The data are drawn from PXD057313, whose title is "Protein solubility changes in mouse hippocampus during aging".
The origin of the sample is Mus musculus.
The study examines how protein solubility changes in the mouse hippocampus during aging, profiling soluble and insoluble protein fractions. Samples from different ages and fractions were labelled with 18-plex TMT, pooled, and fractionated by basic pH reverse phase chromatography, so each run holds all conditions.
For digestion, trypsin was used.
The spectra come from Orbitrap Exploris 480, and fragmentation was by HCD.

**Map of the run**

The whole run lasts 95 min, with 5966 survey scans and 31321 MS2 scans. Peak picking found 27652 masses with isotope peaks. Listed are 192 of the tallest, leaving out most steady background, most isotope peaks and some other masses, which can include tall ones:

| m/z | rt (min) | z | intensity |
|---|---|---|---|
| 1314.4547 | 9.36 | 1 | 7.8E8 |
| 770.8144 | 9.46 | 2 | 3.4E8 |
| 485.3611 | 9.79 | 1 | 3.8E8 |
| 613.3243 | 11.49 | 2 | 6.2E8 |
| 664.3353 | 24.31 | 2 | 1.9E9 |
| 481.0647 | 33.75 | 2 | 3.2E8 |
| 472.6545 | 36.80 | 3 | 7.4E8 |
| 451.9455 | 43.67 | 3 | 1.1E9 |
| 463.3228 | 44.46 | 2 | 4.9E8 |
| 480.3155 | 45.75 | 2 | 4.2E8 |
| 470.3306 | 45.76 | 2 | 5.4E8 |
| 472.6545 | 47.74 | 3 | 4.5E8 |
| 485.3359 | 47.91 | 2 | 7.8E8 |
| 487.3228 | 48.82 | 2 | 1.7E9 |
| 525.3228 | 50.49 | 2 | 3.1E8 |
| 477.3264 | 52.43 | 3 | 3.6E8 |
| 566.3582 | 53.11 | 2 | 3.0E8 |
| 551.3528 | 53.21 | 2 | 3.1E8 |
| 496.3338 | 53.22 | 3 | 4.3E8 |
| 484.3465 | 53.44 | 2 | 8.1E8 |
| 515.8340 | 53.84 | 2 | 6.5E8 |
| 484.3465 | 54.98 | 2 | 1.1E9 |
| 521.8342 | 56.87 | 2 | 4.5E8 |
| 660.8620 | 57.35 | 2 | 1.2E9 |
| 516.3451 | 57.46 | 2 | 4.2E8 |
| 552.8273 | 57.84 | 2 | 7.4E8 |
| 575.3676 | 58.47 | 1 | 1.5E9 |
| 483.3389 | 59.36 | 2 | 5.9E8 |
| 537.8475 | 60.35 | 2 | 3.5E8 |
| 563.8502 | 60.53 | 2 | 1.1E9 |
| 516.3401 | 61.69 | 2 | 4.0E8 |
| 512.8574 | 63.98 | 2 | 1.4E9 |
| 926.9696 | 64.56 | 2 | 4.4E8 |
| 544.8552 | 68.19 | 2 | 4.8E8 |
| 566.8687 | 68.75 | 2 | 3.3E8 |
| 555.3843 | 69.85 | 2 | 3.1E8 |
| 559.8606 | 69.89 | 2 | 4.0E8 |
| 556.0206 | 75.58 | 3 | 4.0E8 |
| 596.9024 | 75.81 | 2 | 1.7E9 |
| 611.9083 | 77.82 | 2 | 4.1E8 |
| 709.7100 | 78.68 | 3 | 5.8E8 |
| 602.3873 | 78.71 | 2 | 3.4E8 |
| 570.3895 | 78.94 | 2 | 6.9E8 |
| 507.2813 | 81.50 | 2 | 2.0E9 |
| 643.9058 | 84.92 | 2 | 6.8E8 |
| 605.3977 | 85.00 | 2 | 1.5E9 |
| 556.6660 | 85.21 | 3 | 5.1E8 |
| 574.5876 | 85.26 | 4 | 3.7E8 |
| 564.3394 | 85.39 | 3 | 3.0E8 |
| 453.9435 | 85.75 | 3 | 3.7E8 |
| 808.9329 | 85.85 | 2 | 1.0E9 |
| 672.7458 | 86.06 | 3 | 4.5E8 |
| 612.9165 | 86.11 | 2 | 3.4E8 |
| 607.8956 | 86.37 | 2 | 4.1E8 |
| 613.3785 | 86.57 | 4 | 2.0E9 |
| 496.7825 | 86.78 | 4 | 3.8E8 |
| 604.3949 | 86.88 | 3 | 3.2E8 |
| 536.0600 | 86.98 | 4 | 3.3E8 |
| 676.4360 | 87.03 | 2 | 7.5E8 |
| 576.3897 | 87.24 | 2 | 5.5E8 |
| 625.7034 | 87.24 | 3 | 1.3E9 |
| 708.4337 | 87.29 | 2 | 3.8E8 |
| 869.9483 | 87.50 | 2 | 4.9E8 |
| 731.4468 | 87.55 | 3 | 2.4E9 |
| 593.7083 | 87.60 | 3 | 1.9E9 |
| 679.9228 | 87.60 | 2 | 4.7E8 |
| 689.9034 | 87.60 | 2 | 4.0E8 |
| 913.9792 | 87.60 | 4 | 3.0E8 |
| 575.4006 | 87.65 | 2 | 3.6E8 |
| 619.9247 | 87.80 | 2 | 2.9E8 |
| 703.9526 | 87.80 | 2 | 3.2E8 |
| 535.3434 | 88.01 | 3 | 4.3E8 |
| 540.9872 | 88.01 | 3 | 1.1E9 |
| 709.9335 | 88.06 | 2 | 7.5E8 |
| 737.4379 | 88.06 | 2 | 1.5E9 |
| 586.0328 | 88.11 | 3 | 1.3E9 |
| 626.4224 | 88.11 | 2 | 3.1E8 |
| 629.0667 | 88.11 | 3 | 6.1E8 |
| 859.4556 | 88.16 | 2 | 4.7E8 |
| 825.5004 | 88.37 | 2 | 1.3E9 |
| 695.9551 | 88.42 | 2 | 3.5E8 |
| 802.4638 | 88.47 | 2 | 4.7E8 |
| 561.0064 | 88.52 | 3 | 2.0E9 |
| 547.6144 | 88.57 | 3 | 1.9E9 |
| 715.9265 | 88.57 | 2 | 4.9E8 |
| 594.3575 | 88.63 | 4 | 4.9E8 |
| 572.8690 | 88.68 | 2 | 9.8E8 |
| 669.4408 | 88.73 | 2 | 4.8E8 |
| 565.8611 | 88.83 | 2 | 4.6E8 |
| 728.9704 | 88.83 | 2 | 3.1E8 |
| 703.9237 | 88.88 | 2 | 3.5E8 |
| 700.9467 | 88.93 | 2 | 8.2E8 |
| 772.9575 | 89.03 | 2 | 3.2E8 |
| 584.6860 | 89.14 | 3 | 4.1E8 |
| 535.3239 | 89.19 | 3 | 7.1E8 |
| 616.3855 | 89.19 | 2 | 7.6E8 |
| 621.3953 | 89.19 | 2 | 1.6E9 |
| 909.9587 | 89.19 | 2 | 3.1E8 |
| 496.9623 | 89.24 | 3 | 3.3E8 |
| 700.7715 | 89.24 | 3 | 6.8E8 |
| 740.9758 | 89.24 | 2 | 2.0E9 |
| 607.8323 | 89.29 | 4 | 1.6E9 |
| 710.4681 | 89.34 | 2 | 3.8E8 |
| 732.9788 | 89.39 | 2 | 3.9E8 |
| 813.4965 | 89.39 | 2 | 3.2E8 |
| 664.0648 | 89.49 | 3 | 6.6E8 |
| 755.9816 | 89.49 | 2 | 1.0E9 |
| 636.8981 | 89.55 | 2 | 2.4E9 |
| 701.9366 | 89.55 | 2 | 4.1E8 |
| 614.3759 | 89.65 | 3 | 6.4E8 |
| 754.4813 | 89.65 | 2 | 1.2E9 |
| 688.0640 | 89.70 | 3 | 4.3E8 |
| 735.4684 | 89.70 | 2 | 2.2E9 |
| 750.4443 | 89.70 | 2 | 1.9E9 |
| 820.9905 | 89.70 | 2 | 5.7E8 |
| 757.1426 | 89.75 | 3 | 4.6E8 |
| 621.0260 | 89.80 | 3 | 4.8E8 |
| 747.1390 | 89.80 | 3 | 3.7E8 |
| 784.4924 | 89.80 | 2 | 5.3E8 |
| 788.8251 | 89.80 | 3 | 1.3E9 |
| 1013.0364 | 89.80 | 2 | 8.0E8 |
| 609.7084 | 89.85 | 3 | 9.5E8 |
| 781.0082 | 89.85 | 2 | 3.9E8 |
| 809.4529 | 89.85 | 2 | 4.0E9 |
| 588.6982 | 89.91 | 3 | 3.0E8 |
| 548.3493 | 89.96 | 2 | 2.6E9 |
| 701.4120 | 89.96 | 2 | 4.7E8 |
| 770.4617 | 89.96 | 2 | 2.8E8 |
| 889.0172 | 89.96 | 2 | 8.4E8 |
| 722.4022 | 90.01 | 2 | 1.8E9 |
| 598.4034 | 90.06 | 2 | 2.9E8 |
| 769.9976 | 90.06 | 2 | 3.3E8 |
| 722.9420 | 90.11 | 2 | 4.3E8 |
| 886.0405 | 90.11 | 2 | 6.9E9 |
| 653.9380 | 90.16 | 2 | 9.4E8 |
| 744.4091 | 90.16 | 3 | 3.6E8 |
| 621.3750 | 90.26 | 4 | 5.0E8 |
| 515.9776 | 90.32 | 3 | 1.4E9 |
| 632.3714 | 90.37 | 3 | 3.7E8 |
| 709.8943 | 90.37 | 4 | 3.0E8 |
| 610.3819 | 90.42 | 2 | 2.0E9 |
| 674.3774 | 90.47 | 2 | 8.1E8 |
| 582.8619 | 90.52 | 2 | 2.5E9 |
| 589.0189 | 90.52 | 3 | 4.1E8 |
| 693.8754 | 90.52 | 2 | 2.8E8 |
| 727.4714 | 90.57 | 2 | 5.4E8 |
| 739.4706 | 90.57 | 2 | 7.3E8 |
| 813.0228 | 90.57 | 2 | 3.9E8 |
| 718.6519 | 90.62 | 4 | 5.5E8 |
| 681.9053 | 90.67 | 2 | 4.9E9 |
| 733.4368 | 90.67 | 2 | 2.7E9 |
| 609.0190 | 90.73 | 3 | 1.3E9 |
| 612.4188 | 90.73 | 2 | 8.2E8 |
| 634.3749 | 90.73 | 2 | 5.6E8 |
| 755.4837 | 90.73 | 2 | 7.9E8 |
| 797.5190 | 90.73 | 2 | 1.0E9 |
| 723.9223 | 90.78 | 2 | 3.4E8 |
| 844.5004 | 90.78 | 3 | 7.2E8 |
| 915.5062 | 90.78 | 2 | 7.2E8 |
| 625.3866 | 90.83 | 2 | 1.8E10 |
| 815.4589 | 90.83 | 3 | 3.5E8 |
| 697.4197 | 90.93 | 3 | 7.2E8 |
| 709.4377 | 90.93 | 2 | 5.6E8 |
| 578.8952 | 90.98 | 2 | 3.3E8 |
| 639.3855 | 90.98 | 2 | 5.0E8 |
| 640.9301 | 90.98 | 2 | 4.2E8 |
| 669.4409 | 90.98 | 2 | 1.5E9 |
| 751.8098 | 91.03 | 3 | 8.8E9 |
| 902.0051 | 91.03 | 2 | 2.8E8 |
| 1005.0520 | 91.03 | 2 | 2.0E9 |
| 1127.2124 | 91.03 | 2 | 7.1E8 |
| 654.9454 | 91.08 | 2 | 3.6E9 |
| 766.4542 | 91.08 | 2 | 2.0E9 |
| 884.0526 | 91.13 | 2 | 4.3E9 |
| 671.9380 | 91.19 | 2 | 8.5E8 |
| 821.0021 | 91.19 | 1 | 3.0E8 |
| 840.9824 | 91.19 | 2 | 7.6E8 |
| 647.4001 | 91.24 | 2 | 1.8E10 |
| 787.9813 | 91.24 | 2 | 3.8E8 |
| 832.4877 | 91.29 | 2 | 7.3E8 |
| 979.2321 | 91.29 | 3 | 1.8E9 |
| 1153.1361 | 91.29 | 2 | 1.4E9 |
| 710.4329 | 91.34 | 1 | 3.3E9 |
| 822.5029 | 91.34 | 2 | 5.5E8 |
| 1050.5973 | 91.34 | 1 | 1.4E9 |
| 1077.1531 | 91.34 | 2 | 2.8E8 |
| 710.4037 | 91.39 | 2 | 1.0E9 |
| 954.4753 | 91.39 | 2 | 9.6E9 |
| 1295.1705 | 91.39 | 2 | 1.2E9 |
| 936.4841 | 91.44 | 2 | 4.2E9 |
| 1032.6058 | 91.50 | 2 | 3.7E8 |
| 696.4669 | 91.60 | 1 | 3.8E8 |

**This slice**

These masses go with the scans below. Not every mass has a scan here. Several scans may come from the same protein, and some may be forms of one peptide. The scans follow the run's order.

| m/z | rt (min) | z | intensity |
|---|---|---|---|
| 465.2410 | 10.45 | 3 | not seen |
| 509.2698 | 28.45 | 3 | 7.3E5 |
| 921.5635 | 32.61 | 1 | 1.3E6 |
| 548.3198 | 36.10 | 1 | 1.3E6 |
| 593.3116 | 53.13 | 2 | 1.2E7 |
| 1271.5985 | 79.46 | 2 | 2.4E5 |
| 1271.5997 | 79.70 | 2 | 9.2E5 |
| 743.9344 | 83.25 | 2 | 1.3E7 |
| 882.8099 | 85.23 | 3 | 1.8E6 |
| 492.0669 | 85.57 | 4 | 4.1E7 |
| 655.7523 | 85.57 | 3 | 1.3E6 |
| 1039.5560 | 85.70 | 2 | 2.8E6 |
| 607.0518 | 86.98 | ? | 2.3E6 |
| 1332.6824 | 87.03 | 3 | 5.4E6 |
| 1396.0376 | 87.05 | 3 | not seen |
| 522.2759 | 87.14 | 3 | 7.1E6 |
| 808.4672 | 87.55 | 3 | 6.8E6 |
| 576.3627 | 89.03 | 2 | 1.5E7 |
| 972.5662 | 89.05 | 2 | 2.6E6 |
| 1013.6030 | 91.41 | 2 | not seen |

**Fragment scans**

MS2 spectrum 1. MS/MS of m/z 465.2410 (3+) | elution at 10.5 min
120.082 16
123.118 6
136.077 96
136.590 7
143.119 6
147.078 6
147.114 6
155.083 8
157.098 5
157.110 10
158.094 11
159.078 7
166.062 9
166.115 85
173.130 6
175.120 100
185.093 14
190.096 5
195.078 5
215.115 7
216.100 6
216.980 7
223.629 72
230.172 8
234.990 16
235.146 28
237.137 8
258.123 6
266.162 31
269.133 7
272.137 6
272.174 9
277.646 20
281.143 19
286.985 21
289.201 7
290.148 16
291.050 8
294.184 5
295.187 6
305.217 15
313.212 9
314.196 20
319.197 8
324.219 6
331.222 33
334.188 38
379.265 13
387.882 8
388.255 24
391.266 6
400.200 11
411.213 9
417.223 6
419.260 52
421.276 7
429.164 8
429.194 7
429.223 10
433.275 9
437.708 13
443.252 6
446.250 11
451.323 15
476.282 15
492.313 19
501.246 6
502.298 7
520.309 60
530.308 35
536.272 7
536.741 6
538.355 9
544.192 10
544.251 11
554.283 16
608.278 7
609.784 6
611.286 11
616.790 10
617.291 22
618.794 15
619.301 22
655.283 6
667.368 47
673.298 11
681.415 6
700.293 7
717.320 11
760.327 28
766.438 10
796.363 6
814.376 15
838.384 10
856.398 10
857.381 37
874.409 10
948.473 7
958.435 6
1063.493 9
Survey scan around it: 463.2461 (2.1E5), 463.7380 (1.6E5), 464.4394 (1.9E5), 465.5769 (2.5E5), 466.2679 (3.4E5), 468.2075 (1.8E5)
Annotation:
* 175.120 = y1 +R
* 331.222 = y2 +R
* 166.115 = y2 2+
* 446.250 = y3 +D
* 223.629 = y3 2+
* 281.143 = y4 2+ +D
* 874.409 = y7 +PSE
* 437.708 = y7 2+
* 419.260 = b1 +[+304.2071]-N
* 520.309 = b2 +T
* 948.473 = b6
* 1063.493 = b7 +D
* 157.110 = y1-H2O
* 158.094 = y1-NH3
* 313.212 = y2-H2O
* 314.196 = y2-NH3
* 429.223 = y3-NH3
* 215.115 = y3-NH3 2+
* 544.251 = y4-NH3
* 272.137 = y4-H2O 2+
* 673.298 = y5-NH3
* 760.327 = y6-NH3
* 856.398 = y7-H2O
* 857.381 = y7-NH3
* 429.194 = y7-NH3 2+
* 958.435 = y8-NH3
* 502.298 = b2-H2O
* 391.266 = a1
* 492.313 = a2
* 157.098 = PS-CO internal
* 185.093 = PS internal
* 429.164 = PSED internal
* 544.192 = PSEDD internal
* 700.293 = PSEDDR internal
* 305.217 = cleaved tag
Putative peptide: [+304.2071]-NTPSEDDRR
Conf.: confident, 99%

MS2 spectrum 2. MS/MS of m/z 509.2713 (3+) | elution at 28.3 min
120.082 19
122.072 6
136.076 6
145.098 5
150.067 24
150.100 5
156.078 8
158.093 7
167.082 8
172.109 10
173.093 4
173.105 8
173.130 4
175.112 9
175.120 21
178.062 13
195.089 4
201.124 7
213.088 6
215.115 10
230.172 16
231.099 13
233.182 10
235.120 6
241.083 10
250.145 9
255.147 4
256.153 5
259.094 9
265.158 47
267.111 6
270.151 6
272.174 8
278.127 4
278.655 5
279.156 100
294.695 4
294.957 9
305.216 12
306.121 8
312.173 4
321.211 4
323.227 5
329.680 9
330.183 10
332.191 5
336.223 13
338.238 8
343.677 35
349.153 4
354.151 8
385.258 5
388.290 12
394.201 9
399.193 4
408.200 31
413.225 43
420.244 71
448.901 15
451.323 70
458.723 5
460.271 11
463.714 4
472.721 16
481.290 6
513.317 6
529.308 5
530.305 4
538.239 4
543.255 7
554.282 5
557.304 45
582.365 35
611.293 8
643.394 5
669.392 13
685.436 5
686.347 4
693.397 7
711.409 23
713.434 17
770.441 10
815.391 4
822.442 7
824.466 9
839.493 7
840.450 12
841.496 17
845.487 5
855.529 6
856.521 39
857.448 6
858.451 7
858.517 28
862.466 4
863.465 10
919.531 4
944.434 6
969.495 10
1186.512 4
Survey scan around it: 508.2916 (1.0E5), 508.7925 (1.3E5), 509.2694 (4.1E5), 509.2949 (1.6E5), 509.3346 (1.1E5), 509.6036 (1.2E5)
Annotation:
* 451.323 = y1 +K[+304.2071]
* 582.365 = y2 +M
* 711.409 = y3 +E
* 858.451 = y4 +M[+15.9949]
* 815.391 = b4
* 944.434 = b5 +E
* 693.397 = y3-H2O
* 840.450 = y4-H2O
* 969.495 = y5-H2O
* 136.076 = imm Y
* 305.216 = cleaved tag
Putative peptide: [+304.2071]-YAEM[+15.9949]EMK[+304.2071]
Conf.: probable, 90%

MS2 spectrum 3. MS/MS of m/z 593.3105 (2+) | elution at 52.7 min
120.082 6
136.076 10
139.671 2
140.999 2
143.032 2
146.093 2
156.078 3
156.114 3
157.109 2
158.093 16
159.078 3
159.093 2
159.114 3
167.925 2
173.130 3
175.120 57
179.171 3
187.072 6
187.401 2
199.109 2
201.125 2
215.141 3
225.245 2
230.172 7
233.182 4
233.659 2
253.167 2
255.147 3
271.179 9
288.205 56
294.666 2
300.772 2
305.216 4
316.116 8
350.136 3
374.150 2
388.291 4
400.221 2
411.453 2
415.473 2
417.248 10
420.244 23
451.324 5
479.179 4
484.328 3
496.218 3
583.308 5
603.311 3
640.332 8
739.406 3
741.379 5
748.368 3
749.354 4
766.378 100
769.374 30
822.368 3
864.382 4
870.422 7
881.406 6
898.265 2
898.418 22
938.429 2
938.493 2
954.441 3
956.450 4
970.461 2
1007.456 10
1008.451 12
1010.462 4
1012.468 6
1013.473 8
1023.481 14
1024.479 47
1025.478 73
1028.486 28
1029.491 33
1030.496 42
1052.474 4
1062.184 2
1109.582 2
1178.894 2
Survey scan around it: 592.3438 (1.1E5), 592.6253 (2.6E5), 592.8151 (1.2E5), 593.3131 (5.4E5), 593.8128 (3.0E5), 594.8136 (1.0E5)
Annotation:
* 175.120 = y1 +R
* 288.205 = y2 +L
* 417.248 = y3 +E
* 603.311 = y5 +GE
* 766.378 = y6 +Y
* 420.244 = b1 +[+304.2071]-D
* 583.308 = b2 +Y
* 640.332 = b3 +G
* 769.374 = b4 +E
* 898.418 = b5 +E
* 157.109 = y1-H2O
* 158.093 = y1-NH3
* 271.179 = y2-NH3
* 400.221 = y3-NH3
* 748.368 = y6-H2O
* 749.354 = y6-NH3
* 741.379 = a4
* 870.422 = a5
* 159.078 = GE-CO internal
* 187.072 = GE internal
* 316.116 = GEE internal
* 350.136 = YGE internal
* 479.179 = YGEE internal
* 136.076 = imm Y
* 305.216 = cleaved tag
Putative peptide: [+304.2071]-DYGEELR
Conf.: confident, 98%

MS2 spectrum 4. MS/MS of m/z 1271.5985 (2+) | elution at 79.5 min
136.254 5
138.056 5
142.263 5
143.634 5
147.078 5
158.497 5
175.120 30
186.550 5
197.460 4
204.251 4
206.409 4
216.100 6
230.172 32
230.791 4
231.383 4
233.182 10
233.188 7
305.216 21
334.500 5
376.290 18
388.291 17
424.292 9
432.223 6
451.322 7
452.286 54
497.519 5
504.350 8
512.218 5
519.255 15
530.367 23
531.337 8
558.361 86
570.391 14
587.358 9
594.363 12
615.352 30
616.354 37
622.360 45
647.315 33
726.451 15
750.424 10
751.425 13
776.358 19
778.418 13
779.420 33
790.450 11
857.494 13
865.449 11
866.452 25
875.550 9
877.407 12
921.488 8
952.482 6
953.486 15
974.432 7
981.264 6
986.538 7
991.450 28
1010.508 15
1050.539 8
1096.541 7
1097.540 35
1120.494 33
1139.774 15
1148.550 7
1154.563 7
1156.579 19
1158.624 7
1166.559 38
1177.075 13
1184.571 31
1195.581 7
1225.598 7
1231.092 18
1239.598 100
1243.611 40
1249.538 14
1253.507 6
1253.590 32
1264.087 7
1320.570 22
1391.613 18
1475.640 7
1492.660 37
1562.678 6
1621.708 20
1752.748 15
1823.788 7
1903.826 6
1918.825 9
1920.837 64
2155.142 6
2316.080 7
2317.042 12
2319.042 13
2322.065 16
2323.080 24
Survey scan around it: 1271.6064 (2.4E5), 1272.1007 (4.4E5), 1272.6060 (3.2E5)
Annotation:
* 175.120 = y1 +R
* 432.223 = y3 +QE
* 519.255 = y4 +S
* 647.315 = y5 +Q
* 776.358 = y6 +E
* 877.407 = y7 +T
* 991.450 = y8 +N
* 1120.494 = y9 +E
* 1249.538 = y10 +E
* 1320.570 = y11 +A
* 1391.613 = y12 +A
* 1492.660 = y13 +T
* 1621.708 = y14 +E
* 1752.748 = y15 +M
* 1823.788 = y16 +A
* 1920.837 = y17 +P
* 1177.075 = y18 2+ +K[+304.2071]
* 622.360 = b2 +[+42.0106]-M[+15.9949]K[+304.2071]
* 790.450 = b4 +PA
* 921.488 = b5 +M
* 1050.539 = b6 +E
* 974.432 = y8-NH3
* 1475.640 = y13-NH3
* 1903.826 = y17-NH3
* 558.361 = b2-CH4SO
* 726.451 = b4-CH4SO
* 857.494 = b5-CH4SO
* 986.538 = b6-CH4SO
* 1158.624 = b8-CH4SO
* 594.363 = a2
* 1239.598 = precursor-CH4SO 2+
* 305.216 = cleaved tag
Putative peptide: [+42.0106]-M[+15.9949]K[+304.2071]PAMETAAEENTEQSQER
Conf.: confident, 99%

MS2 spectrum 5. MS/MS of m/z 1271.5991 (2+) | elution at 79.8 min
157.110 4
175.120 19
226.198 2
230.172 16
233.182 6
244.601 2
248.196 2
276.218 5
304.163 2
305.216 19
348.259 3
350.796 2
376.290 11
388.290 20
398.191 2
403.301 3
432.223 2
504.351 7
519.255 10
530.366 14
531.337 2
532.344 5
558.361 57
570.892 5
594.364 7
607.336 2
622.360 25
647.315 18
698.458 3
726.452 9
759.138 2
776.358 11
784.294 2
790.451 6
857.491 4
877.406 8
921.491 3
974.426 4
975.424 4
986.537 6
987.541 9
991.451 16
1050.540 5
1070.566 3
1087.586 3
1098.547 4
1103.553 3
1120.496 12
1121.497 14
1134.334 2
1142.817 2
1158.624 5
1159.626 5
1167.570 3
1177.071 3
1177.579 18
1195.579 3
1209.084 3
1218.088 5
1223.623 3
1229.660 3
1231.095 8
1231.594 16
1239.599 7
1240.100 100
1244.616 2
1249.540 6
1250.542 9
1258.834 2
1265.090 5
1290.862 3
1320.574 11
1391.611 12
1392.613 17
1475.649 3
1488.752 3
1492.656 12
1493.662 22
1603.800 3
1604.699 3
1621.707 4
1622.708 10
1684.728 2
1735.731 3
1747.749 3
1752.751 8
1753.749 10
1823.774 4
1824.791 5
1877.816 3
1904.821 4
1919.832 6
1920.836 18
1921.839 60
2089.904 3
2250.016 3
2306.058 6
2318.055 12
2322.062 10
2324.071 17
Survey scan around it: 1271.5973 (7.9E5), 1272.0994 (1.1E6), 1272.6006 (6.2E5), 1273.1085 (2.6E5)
Same precursor as scan 4 and at about the same time. The peaks in common include that scan's y11, y12, y13, y14, y15, y16, y17 and y18 2+.
Annotation:
* 175.120 = y1 +R
* 304.163 = y2 +E
* 432.223 = y3 +Q
* 519.255 = y4 +S
* 647.315 = y5 +Q
* 776.358 = y6 +E
* 877.406 = y7 +T
* 991.451 = y8 +N
* 1120.496 = y9 +E
* 1249.540 = y10 +E
* 1320.574 = y11 +A
* 1391.611 = y12 +A
* 1492.656 = y13 +T
* 1621.707 = y14 +E
* 1752.751 = y15 +M
* 1823.774 = y16 +A
* 1920.836 = y17 +P
* 1177.071 = y18 2+ +K[+304.2071]
* 622.360 = b2 +[+42.0106]-M[+15.9949]K[+304.2071]
* 790.451 = b4 +PA
* 921.491 = b5 +M
* 1050.540 = b6 +E
* 157.110 = y1-H2O
* 974.426 = y8-NH3
* 1735.731 = y15-NH3
* 558.361 = b2-CH4SO
* 726.452 = b4-CH4SO
* 857.491 = b5-CH4SO
* 986.537 = b6-CH4SO
* 1087.586 = b7-CH4SO
* 1158.624 = b8-CH4SO
* 1229.660 = b9-CH4SO
* 594.364 = a2
* 1239.599 = precursor-CH4SO 2+
* 305.216 = cleaved tag
* 975.424 = y8-NH3 iso1
* 1121.497 = y9 iso1
* 1159.626 = b8-CH4SO iso1
* 1250.542 = y10 iso1
* 1392.613 = y12 iso1
* 1753.749 = y15 iso1
* 1824.791 = y16 iso1
Putative peptide: [+42.0106]-M[+15.9949]K[+304.2071]PAMETAAEENTEQSQER
Conf.: confident, 99%

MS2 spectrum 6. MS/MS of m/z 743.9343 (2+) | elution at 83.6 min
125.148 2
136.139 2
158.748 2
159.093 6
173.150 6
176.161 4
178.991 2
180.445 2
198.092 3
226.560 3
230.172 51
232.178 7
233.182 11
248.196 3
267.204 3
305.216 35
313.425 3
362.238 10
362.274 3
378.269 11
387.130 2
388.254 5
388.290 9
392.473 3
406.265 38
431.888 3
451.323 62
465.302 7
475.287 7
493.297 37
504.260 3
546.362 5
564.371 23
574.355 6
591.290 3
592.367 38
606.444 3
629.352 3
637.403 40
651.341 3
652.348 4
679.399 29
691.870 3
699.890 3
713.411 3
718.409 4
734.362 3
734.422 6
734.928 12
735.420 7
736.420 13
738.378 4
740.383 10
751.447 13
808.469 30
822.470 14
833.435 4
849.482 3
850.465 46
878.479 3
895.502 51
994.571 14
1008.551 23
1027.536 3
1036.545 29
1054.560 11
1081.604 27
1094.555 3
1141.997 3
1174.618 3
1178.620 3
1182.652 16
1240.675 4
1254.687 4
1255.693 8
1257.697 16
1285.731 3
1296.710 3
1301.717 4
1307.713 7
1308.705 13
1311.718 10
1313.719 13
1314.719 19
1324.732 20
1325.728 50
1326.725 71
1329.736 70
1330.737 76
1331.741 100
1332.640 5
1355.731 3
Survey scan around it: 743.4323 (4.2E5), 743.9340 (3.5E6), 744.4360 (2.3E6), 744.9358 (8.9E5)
Annotation:
* 451.323 = y1 +K[+304.2071]
* 637.403 = y2 +W
* 751.447 = y3 +N
* 808.469 = y4 +G
* 895.502 = y5 +S
* 994.571 = y6 +V
* 1081.604 = y7 +S
* 406.265 = b1 +[+304.2071]-T
* 493.297 = b2 +S
* 592.367 = b3 +V
* 679.399 = b4 +S
* 736.420 = b5 +G
* 850.465 = b6 +N
* 1036.545 = b7 +W
* 734.422 = y3-NH3
* 878.479 = y5-NH3
* 475.287 = b2-H2O
* 574.355 = b3-H2O
* 718.409 = b5-H2O
* 833.435 = b6-NH3
* 378.269 = a1
* 465.302 = a2
* 564.371 = a3
* 822.470 = a6
* 1008.551 = a7
* 734.928 = precursor-H2O 2+
* 735.420 = precursor-NH3 2+
* 159.093 = imm W
* 305.216 = cleaved tag
Putative peptide: [+304.2071]-TSVSGNWK[+304.2071]
Conf.: confident, 99%

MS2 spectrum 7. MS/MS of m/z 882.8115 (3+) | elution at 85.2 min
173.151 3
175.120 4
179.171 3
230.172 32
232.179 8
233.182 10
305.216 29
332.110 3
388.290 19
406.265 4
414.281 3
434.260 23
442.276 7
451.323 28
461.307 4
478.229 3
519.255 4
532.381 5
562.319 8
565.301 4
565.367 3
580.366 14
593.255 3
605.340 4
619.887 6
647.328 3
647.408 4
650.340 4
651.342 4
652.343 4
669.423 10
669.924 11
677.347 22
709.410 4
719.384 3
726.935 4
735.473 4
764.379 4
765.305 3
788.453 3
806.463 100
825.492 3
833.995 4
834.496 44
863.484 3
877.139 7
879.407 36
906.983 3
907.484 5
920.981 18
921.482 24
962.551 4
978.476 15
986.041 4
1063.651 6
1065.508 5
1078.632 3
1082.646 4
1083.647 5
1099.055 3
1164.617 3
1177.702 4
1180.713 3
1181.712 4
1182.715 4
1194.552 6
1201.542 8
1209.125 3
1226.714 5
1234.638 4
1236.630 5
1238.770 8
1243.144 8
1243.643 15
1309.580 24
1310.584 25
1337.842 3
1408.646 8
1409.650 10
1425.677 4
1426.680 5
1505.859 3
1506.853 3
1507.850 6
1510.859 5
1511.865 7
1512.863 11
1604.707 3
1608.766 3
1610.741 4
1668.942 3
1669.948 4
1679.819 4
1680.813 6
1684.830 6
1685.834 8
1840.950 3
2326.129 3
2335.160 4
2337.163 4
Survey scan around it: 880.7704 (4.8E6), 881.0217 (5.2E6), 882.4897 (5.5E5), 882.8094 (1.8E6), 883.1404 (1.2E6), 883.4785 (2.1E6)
Annotation:
* 451.323 = y1 +K[+304.2071]
* 580.366 = y2 +E
* 709.410 = y3 +E
* 806.463 = y4 +P
* 1238.770 = y5 +K[+304.2071]
* 619.887 = y5 2+
* 1337.842 = y6 +V
* 669.423 = y6 2+
* 726.935 = y7 2+ +D
* 1668.942 = y9 +SE
* 434.260 = b1 +[+304.2071]-E
* 562.319 = b2 +Q
* 677.347 = b3 +D
* 764.379 = b4 +S
* 879.407 = b5 +D
* 978.476 = b6 +V
* 1065.508 = b7 +S
* 1194.552 = b8 +E
* 1309.580 = b9 +D
* 1408.646 = b10 +V
* 1840.950 = b11 +K[+304.2071]
* 920.981 = b11 2+
* 788.453 = y4-H2O
* 406.265 = a1
* 877.139 = precursor-NH3 3+
* 332.110 = SED internal
* 532.381 = VK[+304.2071] internal
* 647.408 = DVK[+304.2071] internal
* 305.216 = cleaved tag
* 669.924 = y6 2+ iso1
* 921.482 = b11 2+ iso1
* 1310.584 = b9 iso1
* 1409.650 = b10 iso1
* 1669.948 = y9 iso1
Putative peptide: [+304.2071]-EQDSDVSEDVK[+304.2071]PEEK[+304.2071]
Conf.: confident, 99%

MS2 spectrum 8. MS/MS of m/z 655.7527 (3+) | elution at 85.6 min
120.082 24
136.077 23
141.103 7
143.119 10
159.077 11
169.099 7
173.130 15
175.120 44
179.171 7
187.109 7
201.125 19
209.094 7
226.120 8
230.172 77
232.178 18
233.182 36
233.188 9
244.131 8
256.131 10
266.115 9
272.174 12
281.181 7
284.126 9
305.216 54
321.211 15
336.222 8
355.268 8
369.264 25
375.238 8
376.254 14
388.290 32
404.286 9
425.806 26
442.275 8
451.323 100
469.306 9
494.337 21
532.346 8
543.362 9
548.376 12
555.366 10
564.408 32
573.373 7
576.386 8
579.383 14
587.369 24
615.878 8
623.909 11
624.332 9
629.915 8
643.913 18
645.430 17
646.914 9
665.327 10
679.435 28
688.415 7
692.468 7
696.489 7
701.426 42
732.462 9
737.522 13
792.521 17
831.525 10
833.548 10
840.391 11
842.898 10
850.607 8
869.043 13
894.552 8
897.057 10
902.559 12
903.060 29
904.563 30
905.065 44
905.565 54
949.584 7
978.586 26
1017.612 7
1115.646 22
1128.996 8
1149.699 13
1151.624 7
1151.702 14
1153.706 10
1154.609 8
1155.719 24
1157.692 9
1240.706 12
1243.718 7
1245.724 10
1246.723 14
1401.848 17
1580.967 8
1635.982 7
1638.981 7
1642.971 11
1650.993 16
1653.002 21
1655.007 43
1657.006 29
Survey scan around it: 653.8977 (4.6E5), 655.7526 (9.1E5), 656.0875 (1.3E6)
Annotation:
* 451.323 = y1 +K[+304.2071]
* 564.408 = y2 +I
* 679.435 = y3 +D
* 792.521 = y4 +I
* 978.586 = y6 +GE
* 1115.646 = y7 +H
* 737.522 = b1 +[+304.2071]-K[+304.2071]
* 369.264 = b1 2+
* 850.607 = b2 +I
* 425.806 = b2 2+
* 494.337 = b3 2+ +H
* 587.369 = b5 2+ +GE
* 643.913 = b6 2+ +I
* 1401.848 = b7 +D
* 701.426 = b7 2+
* 1155.719 = b5-H2O
* 305.216 = cleaved tag
Putative peptide: [+304.2071]-K[+304.2071]IHGEIDIK[+304.2071]
Conf.: confident, 99%

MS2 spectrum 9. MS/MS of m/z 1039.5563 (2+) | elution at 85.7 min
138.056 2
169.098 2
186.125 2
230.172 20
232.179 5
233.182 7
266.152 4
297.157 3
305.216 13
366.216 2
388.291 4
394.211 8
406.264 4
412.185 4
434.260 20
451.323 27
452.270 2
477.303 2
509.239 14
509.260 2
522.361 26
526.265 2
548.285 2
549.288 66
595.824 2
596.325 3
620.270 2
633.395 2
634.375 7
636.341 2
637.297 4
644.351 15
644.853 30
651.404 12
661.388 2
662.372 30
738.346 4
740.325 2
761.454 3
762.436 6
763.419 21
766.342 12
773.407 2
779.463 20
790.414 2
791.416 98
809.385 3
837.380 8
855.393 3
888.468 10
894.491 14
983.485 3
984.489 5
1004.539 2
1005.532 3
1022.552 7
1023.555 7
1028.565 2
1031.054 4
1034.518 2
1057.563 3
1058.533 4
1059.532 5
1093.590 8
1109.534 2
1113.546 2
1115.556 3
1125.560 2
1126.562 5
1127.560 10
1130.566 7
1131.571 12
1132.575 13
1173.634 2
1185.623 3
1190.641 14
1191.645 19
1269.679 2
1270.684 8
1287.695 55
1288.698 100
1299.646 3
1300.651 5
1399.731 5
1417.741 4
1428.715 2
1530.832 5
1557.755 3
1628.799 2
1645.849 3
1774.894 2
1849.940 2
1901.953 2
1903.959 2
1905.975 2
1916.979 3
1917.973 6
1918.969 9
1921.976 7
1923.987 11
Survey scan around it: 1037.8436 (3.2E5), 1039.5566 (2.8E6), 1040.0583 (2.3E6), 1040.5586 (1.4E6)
Annotation:
* 451.323 = y1 +K[+304.2071]
* 522.361 = y2 +A
* 651.404 = y3 +E
* 779.463 = y4 +Q
* 894.491 = y5 +D
* 1022.552 = y6 +Q
* 1093.590 = y7 +A
* 1190.641 = y8 +P
* 595.824 = y8 2+
* 1287.695 = y9 +P
* 644.351 = y9 2+
* 434.260 = b1 +[+304.2071]-E
* 549.288 = b2 +D
* 662.372 = b3 +L
* 791.416 = b4 +E
* 888.468 = b5 +P
* 1299.646 = b9
* 633.395 = y3-H2O
* 761.454 = y4-H2O
* 762.436 = y4-NH3
* 1004.539 = y6-H2O
* 1005.532 = y6-NH3
* 1269.679 = y9-H2O
* 773.407 = b4-H2O
* 406.264 = a1
* 634.375 = a3
* 763.419 = a4
* 169.098 = PA internal
* 266.152 = PPA internal
* 297.157 = PAQ internal
* 394.211 = PPAQ internal
* 412.185 = PAQD internal
* 509.239 = PPAQD internal
* 637.297 = PPAQDQ internal
* 305.216 = cleaved tag
* 596.325 = y8 2+ iso1
* 1023.555 = y6 iso1
* 1191.645 = y8 iso1
* 1300.651 = b9 iso1
Putative peptide: [+304.2071]-EDLEPPAQDQEAK[+304.2071]
Conf.: confident, 99%

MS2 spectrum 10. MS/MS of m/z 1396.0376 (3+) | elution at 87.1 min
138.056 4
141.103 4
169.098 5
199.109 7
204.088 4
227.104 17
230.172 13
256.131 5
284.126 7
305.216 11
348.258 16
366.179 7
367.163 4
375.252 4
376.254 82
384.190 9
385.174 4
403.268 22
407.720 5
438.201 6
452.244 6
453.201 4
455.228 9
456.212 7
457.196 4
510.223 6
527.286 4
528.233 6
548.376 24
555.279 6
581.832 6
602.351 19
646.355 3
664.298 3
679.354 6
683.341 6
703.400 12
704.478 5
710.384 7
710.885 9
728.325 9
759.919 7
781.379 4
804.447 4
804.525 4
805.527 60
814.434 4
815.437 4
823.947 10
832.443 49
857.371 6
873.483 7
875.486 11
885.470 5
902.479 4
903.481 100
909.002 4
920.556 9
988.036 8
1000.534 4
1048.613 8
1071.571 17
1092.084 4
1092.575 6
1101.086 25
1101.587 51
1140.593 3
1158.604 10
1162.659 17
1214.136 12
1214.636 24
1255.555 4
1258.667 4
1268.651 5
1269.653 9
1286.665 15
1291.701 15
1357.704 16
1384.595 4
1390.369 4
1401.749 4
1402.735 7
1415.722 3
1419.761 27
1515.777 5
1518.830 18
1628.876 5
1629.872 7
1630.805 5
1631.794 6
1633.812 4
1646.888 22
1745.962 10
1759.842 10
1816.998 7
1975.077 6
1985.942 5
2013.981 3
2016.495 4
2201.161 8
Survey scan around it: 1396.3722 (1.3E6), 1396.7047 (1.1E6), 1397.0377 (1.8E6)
Annotation:
* 548.376 = y2 +PK[+304.2071]
* 704.478 = y3 +R
* 805.527 = y4 +T
* 403.268 = y4 2+
* 920.556 = y5 +D
* 1048.613 = y6 +Q
* 1162.659 = y7 +N
* 581.832 = y7 2+
* 1291.701 = y8 +E
* 646.355 = y8 2+
* 1419.761 = y9 +Q
* 710.384 = y9 2+
* 1518.830 = y10 +V
* 759.919 = y10 2+
* 1646.888 = y11 +Q
* 823.947 = y11 2+
* 1745.962 = y12 +V
* 873.483 = y12 2+
* 1816.998 = y13 +A
* 909.002 = y13 2+
* 1975.077 = y15 +GT
* 988.036 = y15 2+
* 2201.161 = y17 +PE
* 1101.086 = y17 2+
* 1214.136 = y19 2+ +PE
* 376.254 = b1 +[+304.2071]-A
* 602.351 = b3 +PE
* 703.400 = b4 +T
* 832.443 = b5 +E
* 903.481 = b6 +A
* 1000.534 = b7 +P
* 1071.571 = b8 +A
* 1158.604 = b9 +S
* 1286.665 = b10 +Q
* 1357.704 = b11 +A
* 1515.777 = b13 +GT
* 1630.805 = b14 +D
* 1759.842 = b15 +E
* 1985.942 = b17 +PE
* 1401.749 = y9-H2O
* 1402.735 = y9-NH3
* 1628.876 = y11-H2O
* 1629.872 = y11-NH3
* 815.437 = y11-NH3 2+
* 1092.084 = y17-H2O 2+
* 1092.575 = y17-NH3 2+
* 1633.812 = y28-NH3 2+
* 814.434 = b5-H2O
* 885.470 = b6-H2O
* 1140.593 = b9-H2O
* 1268.651 = b10-H2O
* 348.258 = a1
* 804.447 = a5
* 875.486 = a6
* 1258.667 = a10
* 1390.369 = precursor-NH3 3+
* 141.103 = AP-CO internal
* 169.098 = AP internal
* 199.109 = PE-CO internal
* 227.104 = PE internal
* 256.131 = PAS internal
* 284.126 = PEG internal
* 384.190 = PASQ internal
* 385.174 = PEGT internal
* 453.201 = EPEP internal
* 455.228 = PASQA internal
* 456.212 = PEGTA internal
* 457.196 = PETE internal
* 510.223 = PEPEG internal
* 528.233 = PETEA internal
* 555.279 = PEGTAV internal
* 305.216 = cleaved tag
* 710.885 = y9 2+ iso1
* 1101.587 = y17 2+ iso1
* 1214.636 = y19 2+ iso1
Putative peptide: [+304.2071]-APETEAPASQAGTDEPEPEGTAVQVQENQDTRPK[+304.2071]
Conf.: confident, 99%

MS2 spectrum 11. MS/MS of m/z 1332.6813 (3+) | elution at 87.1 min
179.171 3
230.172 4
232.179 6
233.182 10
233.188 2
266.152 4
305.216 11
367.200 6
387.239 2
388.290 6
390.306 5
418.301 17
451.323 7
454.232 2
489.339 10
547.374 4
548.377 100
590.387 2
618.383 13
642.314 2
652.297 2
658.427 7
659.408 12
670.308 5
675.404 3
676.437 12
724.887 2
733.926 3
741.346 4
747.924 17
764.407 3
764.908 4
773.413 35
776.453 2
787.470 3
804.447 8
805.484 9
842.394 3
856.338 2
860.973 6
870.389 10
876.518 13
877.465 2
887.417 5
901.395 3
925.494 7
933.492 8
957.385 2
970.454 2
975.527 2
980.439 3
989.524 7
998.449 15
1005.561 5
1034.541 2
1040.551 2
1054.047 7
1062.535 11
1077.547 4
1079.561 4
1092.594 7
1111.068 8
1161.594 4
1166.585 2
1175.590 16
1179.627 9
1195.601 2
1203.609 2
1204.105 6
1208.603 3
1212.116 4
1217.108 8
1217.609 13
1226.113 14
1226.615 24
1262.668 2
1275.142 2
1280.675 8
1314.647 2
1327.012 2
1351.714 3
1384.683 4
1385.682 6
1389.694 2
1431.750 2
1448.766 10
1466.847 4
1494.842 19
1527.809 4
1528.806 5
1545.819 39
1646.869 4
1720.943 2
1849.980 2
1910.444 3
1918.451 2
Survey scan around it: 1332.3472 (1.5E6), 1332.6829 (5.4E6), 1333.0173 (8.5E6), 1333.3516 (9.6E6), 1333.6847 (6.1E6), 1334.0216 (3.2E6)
Annotation:
* 451.323 = y1 +K[+304.2071]
* 548.377 = y2 +P
* 676.437 = y3 +Q
* 805.484 = y4 +E
* 876.518 = y5 +A
* 1005.561 = y6 +E
* 1092.594 = y7 +S
* 1179.627 = y8 +S
* 1280.675 = y9 +T
* 1351.714 = y10 +A
* 1448.766 = y11 +P
* 724.887 = y11 2+
* 1545.819 = y12 +P
* 773.413 = y12 2+
* 1646.869 = y13 +T
* 418.301 = b1 +[+304.2071]-L
* 489.339 = b2 +A
* 618.383 = b3 +E
* 675.404 = b4 +G
* 804.447 = b5 +E
* 933.492 = b6 +E
* 1062.535 = b7 +E
* 1494.842 = b8 +K[+304.2071]
* 747.924 = b8 2+
* 1720.943 = b10 +PE
* 860.973 = b10 2+
* 1849.980 = b11 +E
* 925.494 = b11 2+
* 989.524 = b12 2+ +Q
* 1054.047 = b13 2+ +E
* 1111.068 = b14 2+ +N
* 1175.590 = b15 2+ +E
* 1226.113 = b16 2+ +T
* 658.427 = y3-H2O
* 659.408 = y3-NH3
* 787.470 = y4-H2O
* 1262.668 = y9-H2O
* 1431.750 = y11-NH3
* 1527.809 = y12-H2O
* 1528.806 = y12-NH3
* 764.407 = y12-H2O 2+
* 764.908 = y12-NH3 2+
* 1166.585 = b15-H2O 2+
* 1217.108 = b16-H2O 2+
* 1217.609 = b16-NH3 2+
* 1314.647 = b18-NH3 2+
* 390.306 = a1
* 590.387 = a3
* 776.453 = a5
* 1034.541 = a7
* 1466.847 = a8
* 1327.012 = precursor-NH3 3+
* 266.152 = PPA internal
* 367.200 = TPPA internal
* 454.232 = PPATS internal
* 305.216 = cleaved tag
* 1226.615 = b16 2+ iso1
Putative peptide: [+304.2071]-LAEGEEEK[+304.2071]PEEQENETPPATSSEAEQPK[+304.2071]
Conf.: confident, 99%

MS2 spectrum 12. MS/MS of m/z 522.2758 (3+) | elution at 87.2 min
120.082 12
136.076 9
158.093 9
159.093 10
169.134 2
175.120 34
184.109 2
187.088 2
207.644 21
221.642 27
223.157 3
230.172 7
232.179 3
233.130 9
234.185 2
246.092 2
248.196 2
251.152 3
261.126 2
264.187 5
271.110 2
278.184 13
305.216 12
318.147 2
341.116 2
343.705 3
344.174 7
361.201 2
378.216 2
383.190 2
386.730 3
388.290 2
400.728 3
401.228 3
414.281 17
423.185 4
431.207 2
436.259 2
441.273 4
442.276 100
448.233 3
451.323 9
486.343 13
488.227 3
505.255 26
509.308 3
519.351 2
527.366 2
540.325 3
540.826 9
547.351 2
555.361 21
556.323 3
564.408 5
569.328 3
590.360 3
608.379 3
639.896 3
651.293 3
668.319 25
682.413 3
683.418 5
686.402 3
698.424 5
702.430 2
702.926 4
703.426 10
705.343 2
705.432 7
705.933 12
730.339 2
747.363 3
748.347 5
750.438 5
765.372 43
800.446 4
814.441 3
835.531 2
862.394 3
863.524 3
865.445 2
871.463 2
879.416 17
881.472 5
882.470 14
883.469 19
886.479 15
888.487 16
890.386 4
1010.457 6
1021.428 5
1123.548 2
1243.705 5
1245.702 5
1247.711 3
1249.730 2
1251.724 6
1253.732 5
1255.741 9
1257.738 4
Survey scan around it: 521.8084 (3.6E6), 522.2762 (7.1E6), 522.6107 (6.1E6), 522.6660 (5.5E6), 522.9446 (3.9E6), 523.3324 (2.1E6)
Annotation:
* 175.120 = y1 +R
* 361.201 = y2 +W
* 448.233 = y3 +S
* 505.255 = y4 +G
* 668.319 = y5 +Y
* 765.372 = y6 +P
* 383.190 = y6 2+
* 879.416 = y7 +N
* 1010.457 = y8 +M
* 1123.548 = y9 +L
* 442.276 = b1 +[+304.2071]-H
* 221.642 = b1 2+
* 555.361 = b2 +L
* 278.184 = b2 2+
* 686.402 = b3 +M
* 343.705 = b3 2+
* 800.446 = b4 +N
* 400.728 = b4 2+
* 158.093 = y1-NH3
* 344.174 = y2-NH3
* 431.207 = y3-NH3
* 488.227 = y4-NH3
* 651.293 = y5-NH3
* 747.363 = y6-H2O
* 748.347 = y6-NH3
* 862.394 = y7-NH3
* 414.281 = a1
* 527.366 = a2
* 233.130 = PY-CO internal
* 246.092 = MN internal
* 261.126 = PY internal
* 318.147 = PYG internal
* 136.076 = imm Y
* 159.093 = imm W
* 305.216 = cleaved tag
Putative peptide: [+304.2071]-HLMNPYGSWR
Conf.: confident, 99%

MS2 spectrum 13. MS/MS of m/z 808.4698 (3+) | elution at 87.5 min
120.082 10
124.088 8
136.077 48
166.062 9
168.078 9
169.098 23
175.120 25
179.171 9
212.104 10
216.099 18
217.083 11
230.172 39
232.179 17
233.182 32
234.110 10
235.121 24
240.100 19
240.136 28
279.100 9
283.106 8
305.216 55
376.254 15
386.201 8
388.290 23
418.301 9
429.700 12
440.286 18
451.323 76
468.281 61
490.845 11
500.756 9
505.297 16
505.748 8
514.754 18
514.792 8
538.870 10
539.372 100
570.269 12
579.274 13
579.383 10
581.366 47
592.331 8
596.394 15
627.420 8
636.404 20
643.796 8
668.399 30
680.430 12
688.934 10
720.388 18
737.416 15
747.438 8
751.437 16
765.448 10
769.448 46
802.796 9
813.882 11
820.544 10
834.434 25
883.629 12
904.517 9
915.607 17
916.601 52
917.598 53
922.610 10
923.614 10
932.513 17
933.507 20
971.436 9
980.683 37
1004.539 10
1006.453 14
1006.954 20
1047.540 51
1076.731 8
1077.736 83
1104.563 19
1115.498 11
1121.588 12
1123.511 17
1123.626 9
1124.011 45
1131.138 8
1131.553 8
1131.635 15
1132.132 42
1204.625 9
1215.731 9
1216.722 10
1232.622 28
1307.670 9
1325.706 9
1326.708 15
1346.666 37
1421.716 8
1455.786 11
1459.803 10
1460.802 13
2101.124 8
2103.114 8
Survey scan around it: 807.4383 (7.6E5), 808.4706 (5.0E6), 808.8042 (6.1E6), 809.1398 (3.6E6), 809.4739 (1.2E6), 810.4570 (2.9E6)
Annotation:
* 451.323 = y1 +K[+304.2071]
* 883.629 = y2 +K[+304.2071]
* 980.683 = y3 +P
* 490.845 = y3 2+
* 1077.736 = y4 +P
* 539.372 = y4 2+
* 596.394 = y5 2+ +N
* 688.934 = y7 2+ +GQ
* 468.281 = b1 +[+304.2071]-Y
* 581.366 = b2 +L
* 668.399 = b3 +S
* 769.448 = b4 +T
* 932.513 = b5 +Y
* 1047.540 = b6 +D
* 1104.563 = b7 +G
* 1232.622 = b8 +Q
* 1346.666 = b9 +N
* 751.437 = b4-H2O
* 440.286 = a1
* 904.517 = a5
* 1204.625 = a8
* 802.796 = precursor-NH3 3+
* 627.420 = PPK[+304.2071] internal
* 136.077 = imm Y
* 305.216 = cleaved tag
Putative peptide: [+304.2071]-YLSTYDGQNPPK[+304.2071]K[+304.2071]
Conf.: confident, 99%

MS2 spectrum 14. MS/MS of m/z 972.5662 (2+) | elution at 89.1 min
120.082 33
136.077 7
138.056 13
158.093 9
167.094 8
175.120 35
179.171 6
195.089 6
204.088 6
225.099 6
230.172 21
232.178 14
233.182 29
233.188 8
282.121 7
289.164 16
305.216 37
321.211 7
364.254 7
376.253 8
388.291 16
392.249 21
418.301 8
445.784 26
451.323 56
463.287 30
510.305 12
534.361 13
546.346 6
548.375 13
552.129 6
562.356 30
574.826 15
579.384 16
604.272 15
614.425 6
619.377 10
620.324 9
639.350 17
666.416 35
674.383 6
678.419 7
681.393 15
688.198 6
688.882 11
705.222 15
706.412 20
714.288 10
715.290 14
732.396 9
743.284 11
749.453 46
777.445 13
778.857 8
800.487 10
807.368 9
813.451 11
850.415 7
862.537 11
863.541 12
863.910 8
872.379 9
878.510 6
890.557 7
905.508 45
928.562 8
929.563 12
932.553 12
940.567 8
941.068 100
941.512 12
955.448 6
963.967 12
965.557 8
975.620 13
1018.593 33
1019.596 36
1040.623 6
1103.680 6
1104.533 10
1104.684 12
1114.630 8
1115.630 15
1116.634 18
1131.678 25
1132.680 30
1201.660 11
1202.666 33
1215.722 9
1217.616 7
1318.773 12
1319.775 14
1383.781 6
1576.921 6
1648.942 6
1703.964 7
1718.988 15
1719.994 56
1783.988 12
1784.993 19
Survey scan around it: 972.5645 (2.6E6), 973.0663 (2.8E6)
Annotation:
* 451.323 = y1 +K[+304.2071]
* 579.384 = y2 +Q
* 666.416 = y3 +S
* 813.451 = y4 +M[+15.9949]
* 392.249 = b1 +[+304.2071]-S
* 463.287 = b2 +A
* 562.356 = b3 +V
* 619.377 = b4 +G
* 706.412 = b5 +S
* 777.445 = b6 +A
* 905.508 = b7 +Q
* 1018.593 = b8 +L
* 1131.678 = b9 +L
* 862.537 = y5-CH4SO
* 975.620 = y6-CH4SO
* 1318.773 = y10-CH4SO
* 364.254 = a1
* 534.361 = a3
* 678.419 = a5
* 749.453 = a6
* 1103.680 = a9
* 940.567 = precursor-CH4SO 2+
* 305.216 = cleaved tag
* 863.541 = y5-CH4SO iso1
* 1019.596 = b8 iso1
* 1132.680 = b9 iso1
* 1319.775 = y10-CH4SO iso1
Putative peptide: [+304.2071]-SAVGSAQLLM[+15.9949]SQK[+304.2071]
Conf.: confident, 99%

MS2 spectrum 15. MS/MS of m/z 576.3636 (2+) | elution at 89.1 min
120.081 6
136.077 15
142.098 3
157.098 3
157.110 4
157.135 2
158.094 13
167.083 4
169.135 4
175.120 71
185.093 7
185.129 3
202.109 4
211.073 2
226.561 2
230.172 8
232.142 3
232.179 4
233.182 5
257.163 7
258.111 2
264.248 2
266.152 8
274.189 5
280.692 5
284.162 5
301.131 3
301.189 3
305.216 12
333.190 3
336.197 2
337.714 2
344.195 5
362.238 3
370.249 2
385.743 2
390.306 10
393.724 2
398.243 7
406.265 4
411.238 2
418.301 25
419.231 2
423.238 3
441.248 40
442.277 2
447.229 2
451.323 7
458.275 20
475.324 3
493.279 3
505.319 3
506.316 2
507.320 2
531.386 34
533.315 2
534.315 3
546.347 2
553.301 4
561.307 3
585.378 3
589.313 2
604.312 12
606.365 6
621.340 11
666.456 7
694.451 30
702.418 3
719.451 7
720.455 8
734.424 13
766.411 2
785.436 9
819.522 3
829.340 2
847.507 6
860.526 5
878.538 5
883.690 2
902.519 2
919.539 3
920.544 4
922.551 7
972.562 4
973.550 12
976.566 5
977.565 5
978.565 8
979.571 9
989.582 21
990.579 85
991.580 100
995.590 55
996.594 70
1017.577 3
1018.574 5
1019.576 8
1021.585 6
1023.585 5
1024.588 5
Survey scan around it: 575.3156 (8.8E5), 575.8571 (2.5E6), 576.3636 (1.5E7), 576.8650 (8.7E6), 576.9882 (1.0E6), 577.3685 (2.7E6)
Annotation:
* 175.120 = y1 +R
* 274.189 = y2 +V
* 458.275 = y4 +PS
* 621.340 = y5 +Y
* 734.424 = y6 +L
* 418.301 = b1 +[+304.2071]-I
* 531.386 = b2 +L
* 694.451 = b3 +Y
* 878.538 = b5 +PS
* 157.110 = y1-H2O
* 158.094 = y1-NH3
* 257.163 = y2-NH3
* 344.195 = y3-NH3
* 441.248 = y4-NH3
* 604.312 = y5-NH3
* 860.526 = b5-H2O
* 390.306 = a1
* 666.456 = a3
* 266.152 = PSV-H2O internal
* 284.162 = PSV internal
* 447.229 = YPSV internal
* 136.077 = imm Y
* 305.216 = cleaved tag
Putative peptide: [+304.2071]-ILYPSVR
Conf.: probable, 90%

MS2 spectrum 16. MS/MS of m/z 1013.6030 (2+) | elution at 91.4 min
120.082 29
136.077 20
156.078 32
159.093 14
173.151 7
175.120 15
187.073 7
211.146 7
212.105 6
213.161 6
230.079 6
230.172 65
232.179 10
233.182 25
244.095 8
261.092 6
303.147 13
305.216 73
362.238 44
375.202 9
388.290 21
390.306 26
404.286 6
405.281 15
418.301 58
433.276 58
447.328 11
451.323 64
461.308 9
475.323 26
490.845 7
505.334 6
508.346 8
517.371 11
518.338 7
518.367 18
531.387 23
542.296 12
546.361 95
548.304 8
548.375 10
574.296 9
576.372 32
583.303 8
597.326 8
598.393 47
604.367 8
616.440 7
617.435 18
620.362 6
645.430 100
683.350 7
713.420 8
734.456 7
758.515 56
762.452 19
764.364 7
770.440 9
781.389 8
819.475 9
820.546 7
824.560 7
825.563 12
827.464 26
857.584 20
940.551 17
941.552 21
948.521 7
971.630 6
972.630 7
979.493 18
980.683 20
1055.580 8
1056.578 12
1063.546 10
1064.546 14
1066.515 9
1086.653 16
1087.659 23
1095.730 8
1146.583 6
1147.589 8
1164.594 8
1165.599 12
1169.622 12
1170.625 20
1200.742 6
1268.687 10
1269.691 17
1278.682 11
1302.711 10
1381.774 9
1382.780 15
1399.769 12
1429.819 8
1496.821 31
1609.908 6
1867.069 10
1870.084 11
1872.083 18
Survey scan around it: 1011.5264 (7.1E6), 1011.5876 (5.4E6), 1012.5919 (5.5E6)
Annotation:
* 451.323 = y1 +K[+304.2071]
* 598.393 = y2 +F
* 713.420 = y3 +D
* 770.440 = y4 +G
* 827.464 = y5 +G
* 940.551 = y6 +L
* 1055.580 = y7 +D
* 1169.622 = y8 +N
* 1268.687 = y9 +V
* 1381.774 = y10 +I
* 362.238 = b1 +[+304.2071]-G
* 433.276 = b2 +A
* 546.361 = b3 +L
* 645.430 = b4 +V
* 758.515 = b5 +I
* 857.584 = b6 +V
* 971.630 = b7 +N
* 1086.653 = b8 +D
* 405.281 = a2
* 518.367 = a3
* 617.435 = a4
* 230.079 = GGD internal
* 120.082 = imm F
* 305.216 = cleaved tag
* 972.630 = b7 iso1
* 1382.780 = y10 iso1
Putative peptide: [+304.2071]-GALVIVNDLGGDFK[+304.2071]
Conf.: confident, 99%

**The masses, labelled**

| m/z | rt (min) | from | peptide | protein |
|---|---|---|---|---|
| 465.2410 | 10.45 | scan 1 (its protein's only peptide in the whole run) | [+304.2071]-NTPSEDDRR | Arfgef3 (rests on one peptide) |
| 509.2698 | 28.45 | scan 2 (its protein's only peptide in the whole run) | [+304.2071]-YAEM[+15.9949]EMK[+304.2071] | Crnkl1 (rests on one peptide) |
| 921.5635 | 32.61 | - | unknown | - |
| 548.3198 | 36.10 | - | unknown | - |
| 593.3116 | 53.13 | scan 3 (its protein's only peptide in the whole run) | [+304.2071]-DYGEELR | Syt11 (rests on one peptide) |
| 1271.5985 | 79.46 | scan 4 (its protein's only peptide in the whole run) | [+42.0106]-M[+15.9949]K[+304.2071]PAMETAAEENTEQSQER | Gpm6b (rests on one peptide) |
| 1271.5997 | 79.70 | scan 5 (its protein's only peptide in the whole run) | [+42.0106]-M[+15.9949]K[+304.2071]PAMETAAEENTEQSQER | Gpm6b (rests on one peptide) |
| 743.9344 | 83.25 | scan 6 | [+304.2071]-TSVSGNWK[+304.2071] | Syn1 |
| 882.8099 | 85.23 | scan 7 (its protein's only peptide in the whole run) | [+304.2071]-EQDSDVSEDVK[+304.2071]PEEK[+304.2071] | Smarcc1 (rests on one peptide) |
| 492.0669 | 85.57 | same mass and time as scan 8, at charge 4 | [+304.2071]-K[+304.2071]IHGEIDIK[+304.2071] | Syn1 |
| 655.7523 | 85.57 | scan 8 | [+304.2071]-K[+304.2071]IHGEIDIK[+304.2071] | Syn1 |
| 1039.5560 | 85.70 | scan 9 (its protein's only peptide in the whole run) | [+304.2071]-EDLEPPAQDQEAK[+304.2071] | Sncg (rests on one peptide) |
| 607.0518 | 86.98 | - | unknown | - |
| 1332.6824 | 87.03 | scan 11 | [+304.2071]-LAEGEEEK[+304.2071]PEEQENETPPATSSEAEQPK[+304.2071] | Hp1bp3 |
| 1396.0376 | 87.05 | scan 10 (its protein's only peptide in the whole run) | [+304.2071]-APETEAPASQAGTDEPEPEGTAVQVQENQDTRPK[+304.2071] | Maged2 (rests on one peptide) |
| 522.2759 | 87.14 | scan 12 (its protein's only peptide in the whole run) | [+304.2071]-HLMNPYGSWR | Mrpl45 (rests on one peptide) |
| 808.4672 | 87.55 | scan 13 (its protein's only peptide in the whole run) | [+304.2071]-YLSTYDGQNPPK[+304.2071]K[+304.2071] | Nkrf (rests on one peptide) |
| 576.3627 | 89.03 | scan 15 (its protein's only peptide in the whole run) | [+304.2071]-ILYPSVR | Dgkd (rests on one peptide) |
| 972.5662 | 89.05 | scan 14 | [+304.2071]-SAVGSAQLLM[+15.9949]SQK[+304.2071] | Dlgap2 (or a close relative) |
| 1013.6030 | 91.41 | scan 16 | [+304.2071]-GALVIVNDLGGDFK[+304.2071] | Hsd17b4 |

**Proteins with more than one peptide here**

- Scans 6 and 8: 2 peptides of Synapsin-1 (Syn1, O88935). These scans cover residues 134-142 and 329-336 of its 706 residues.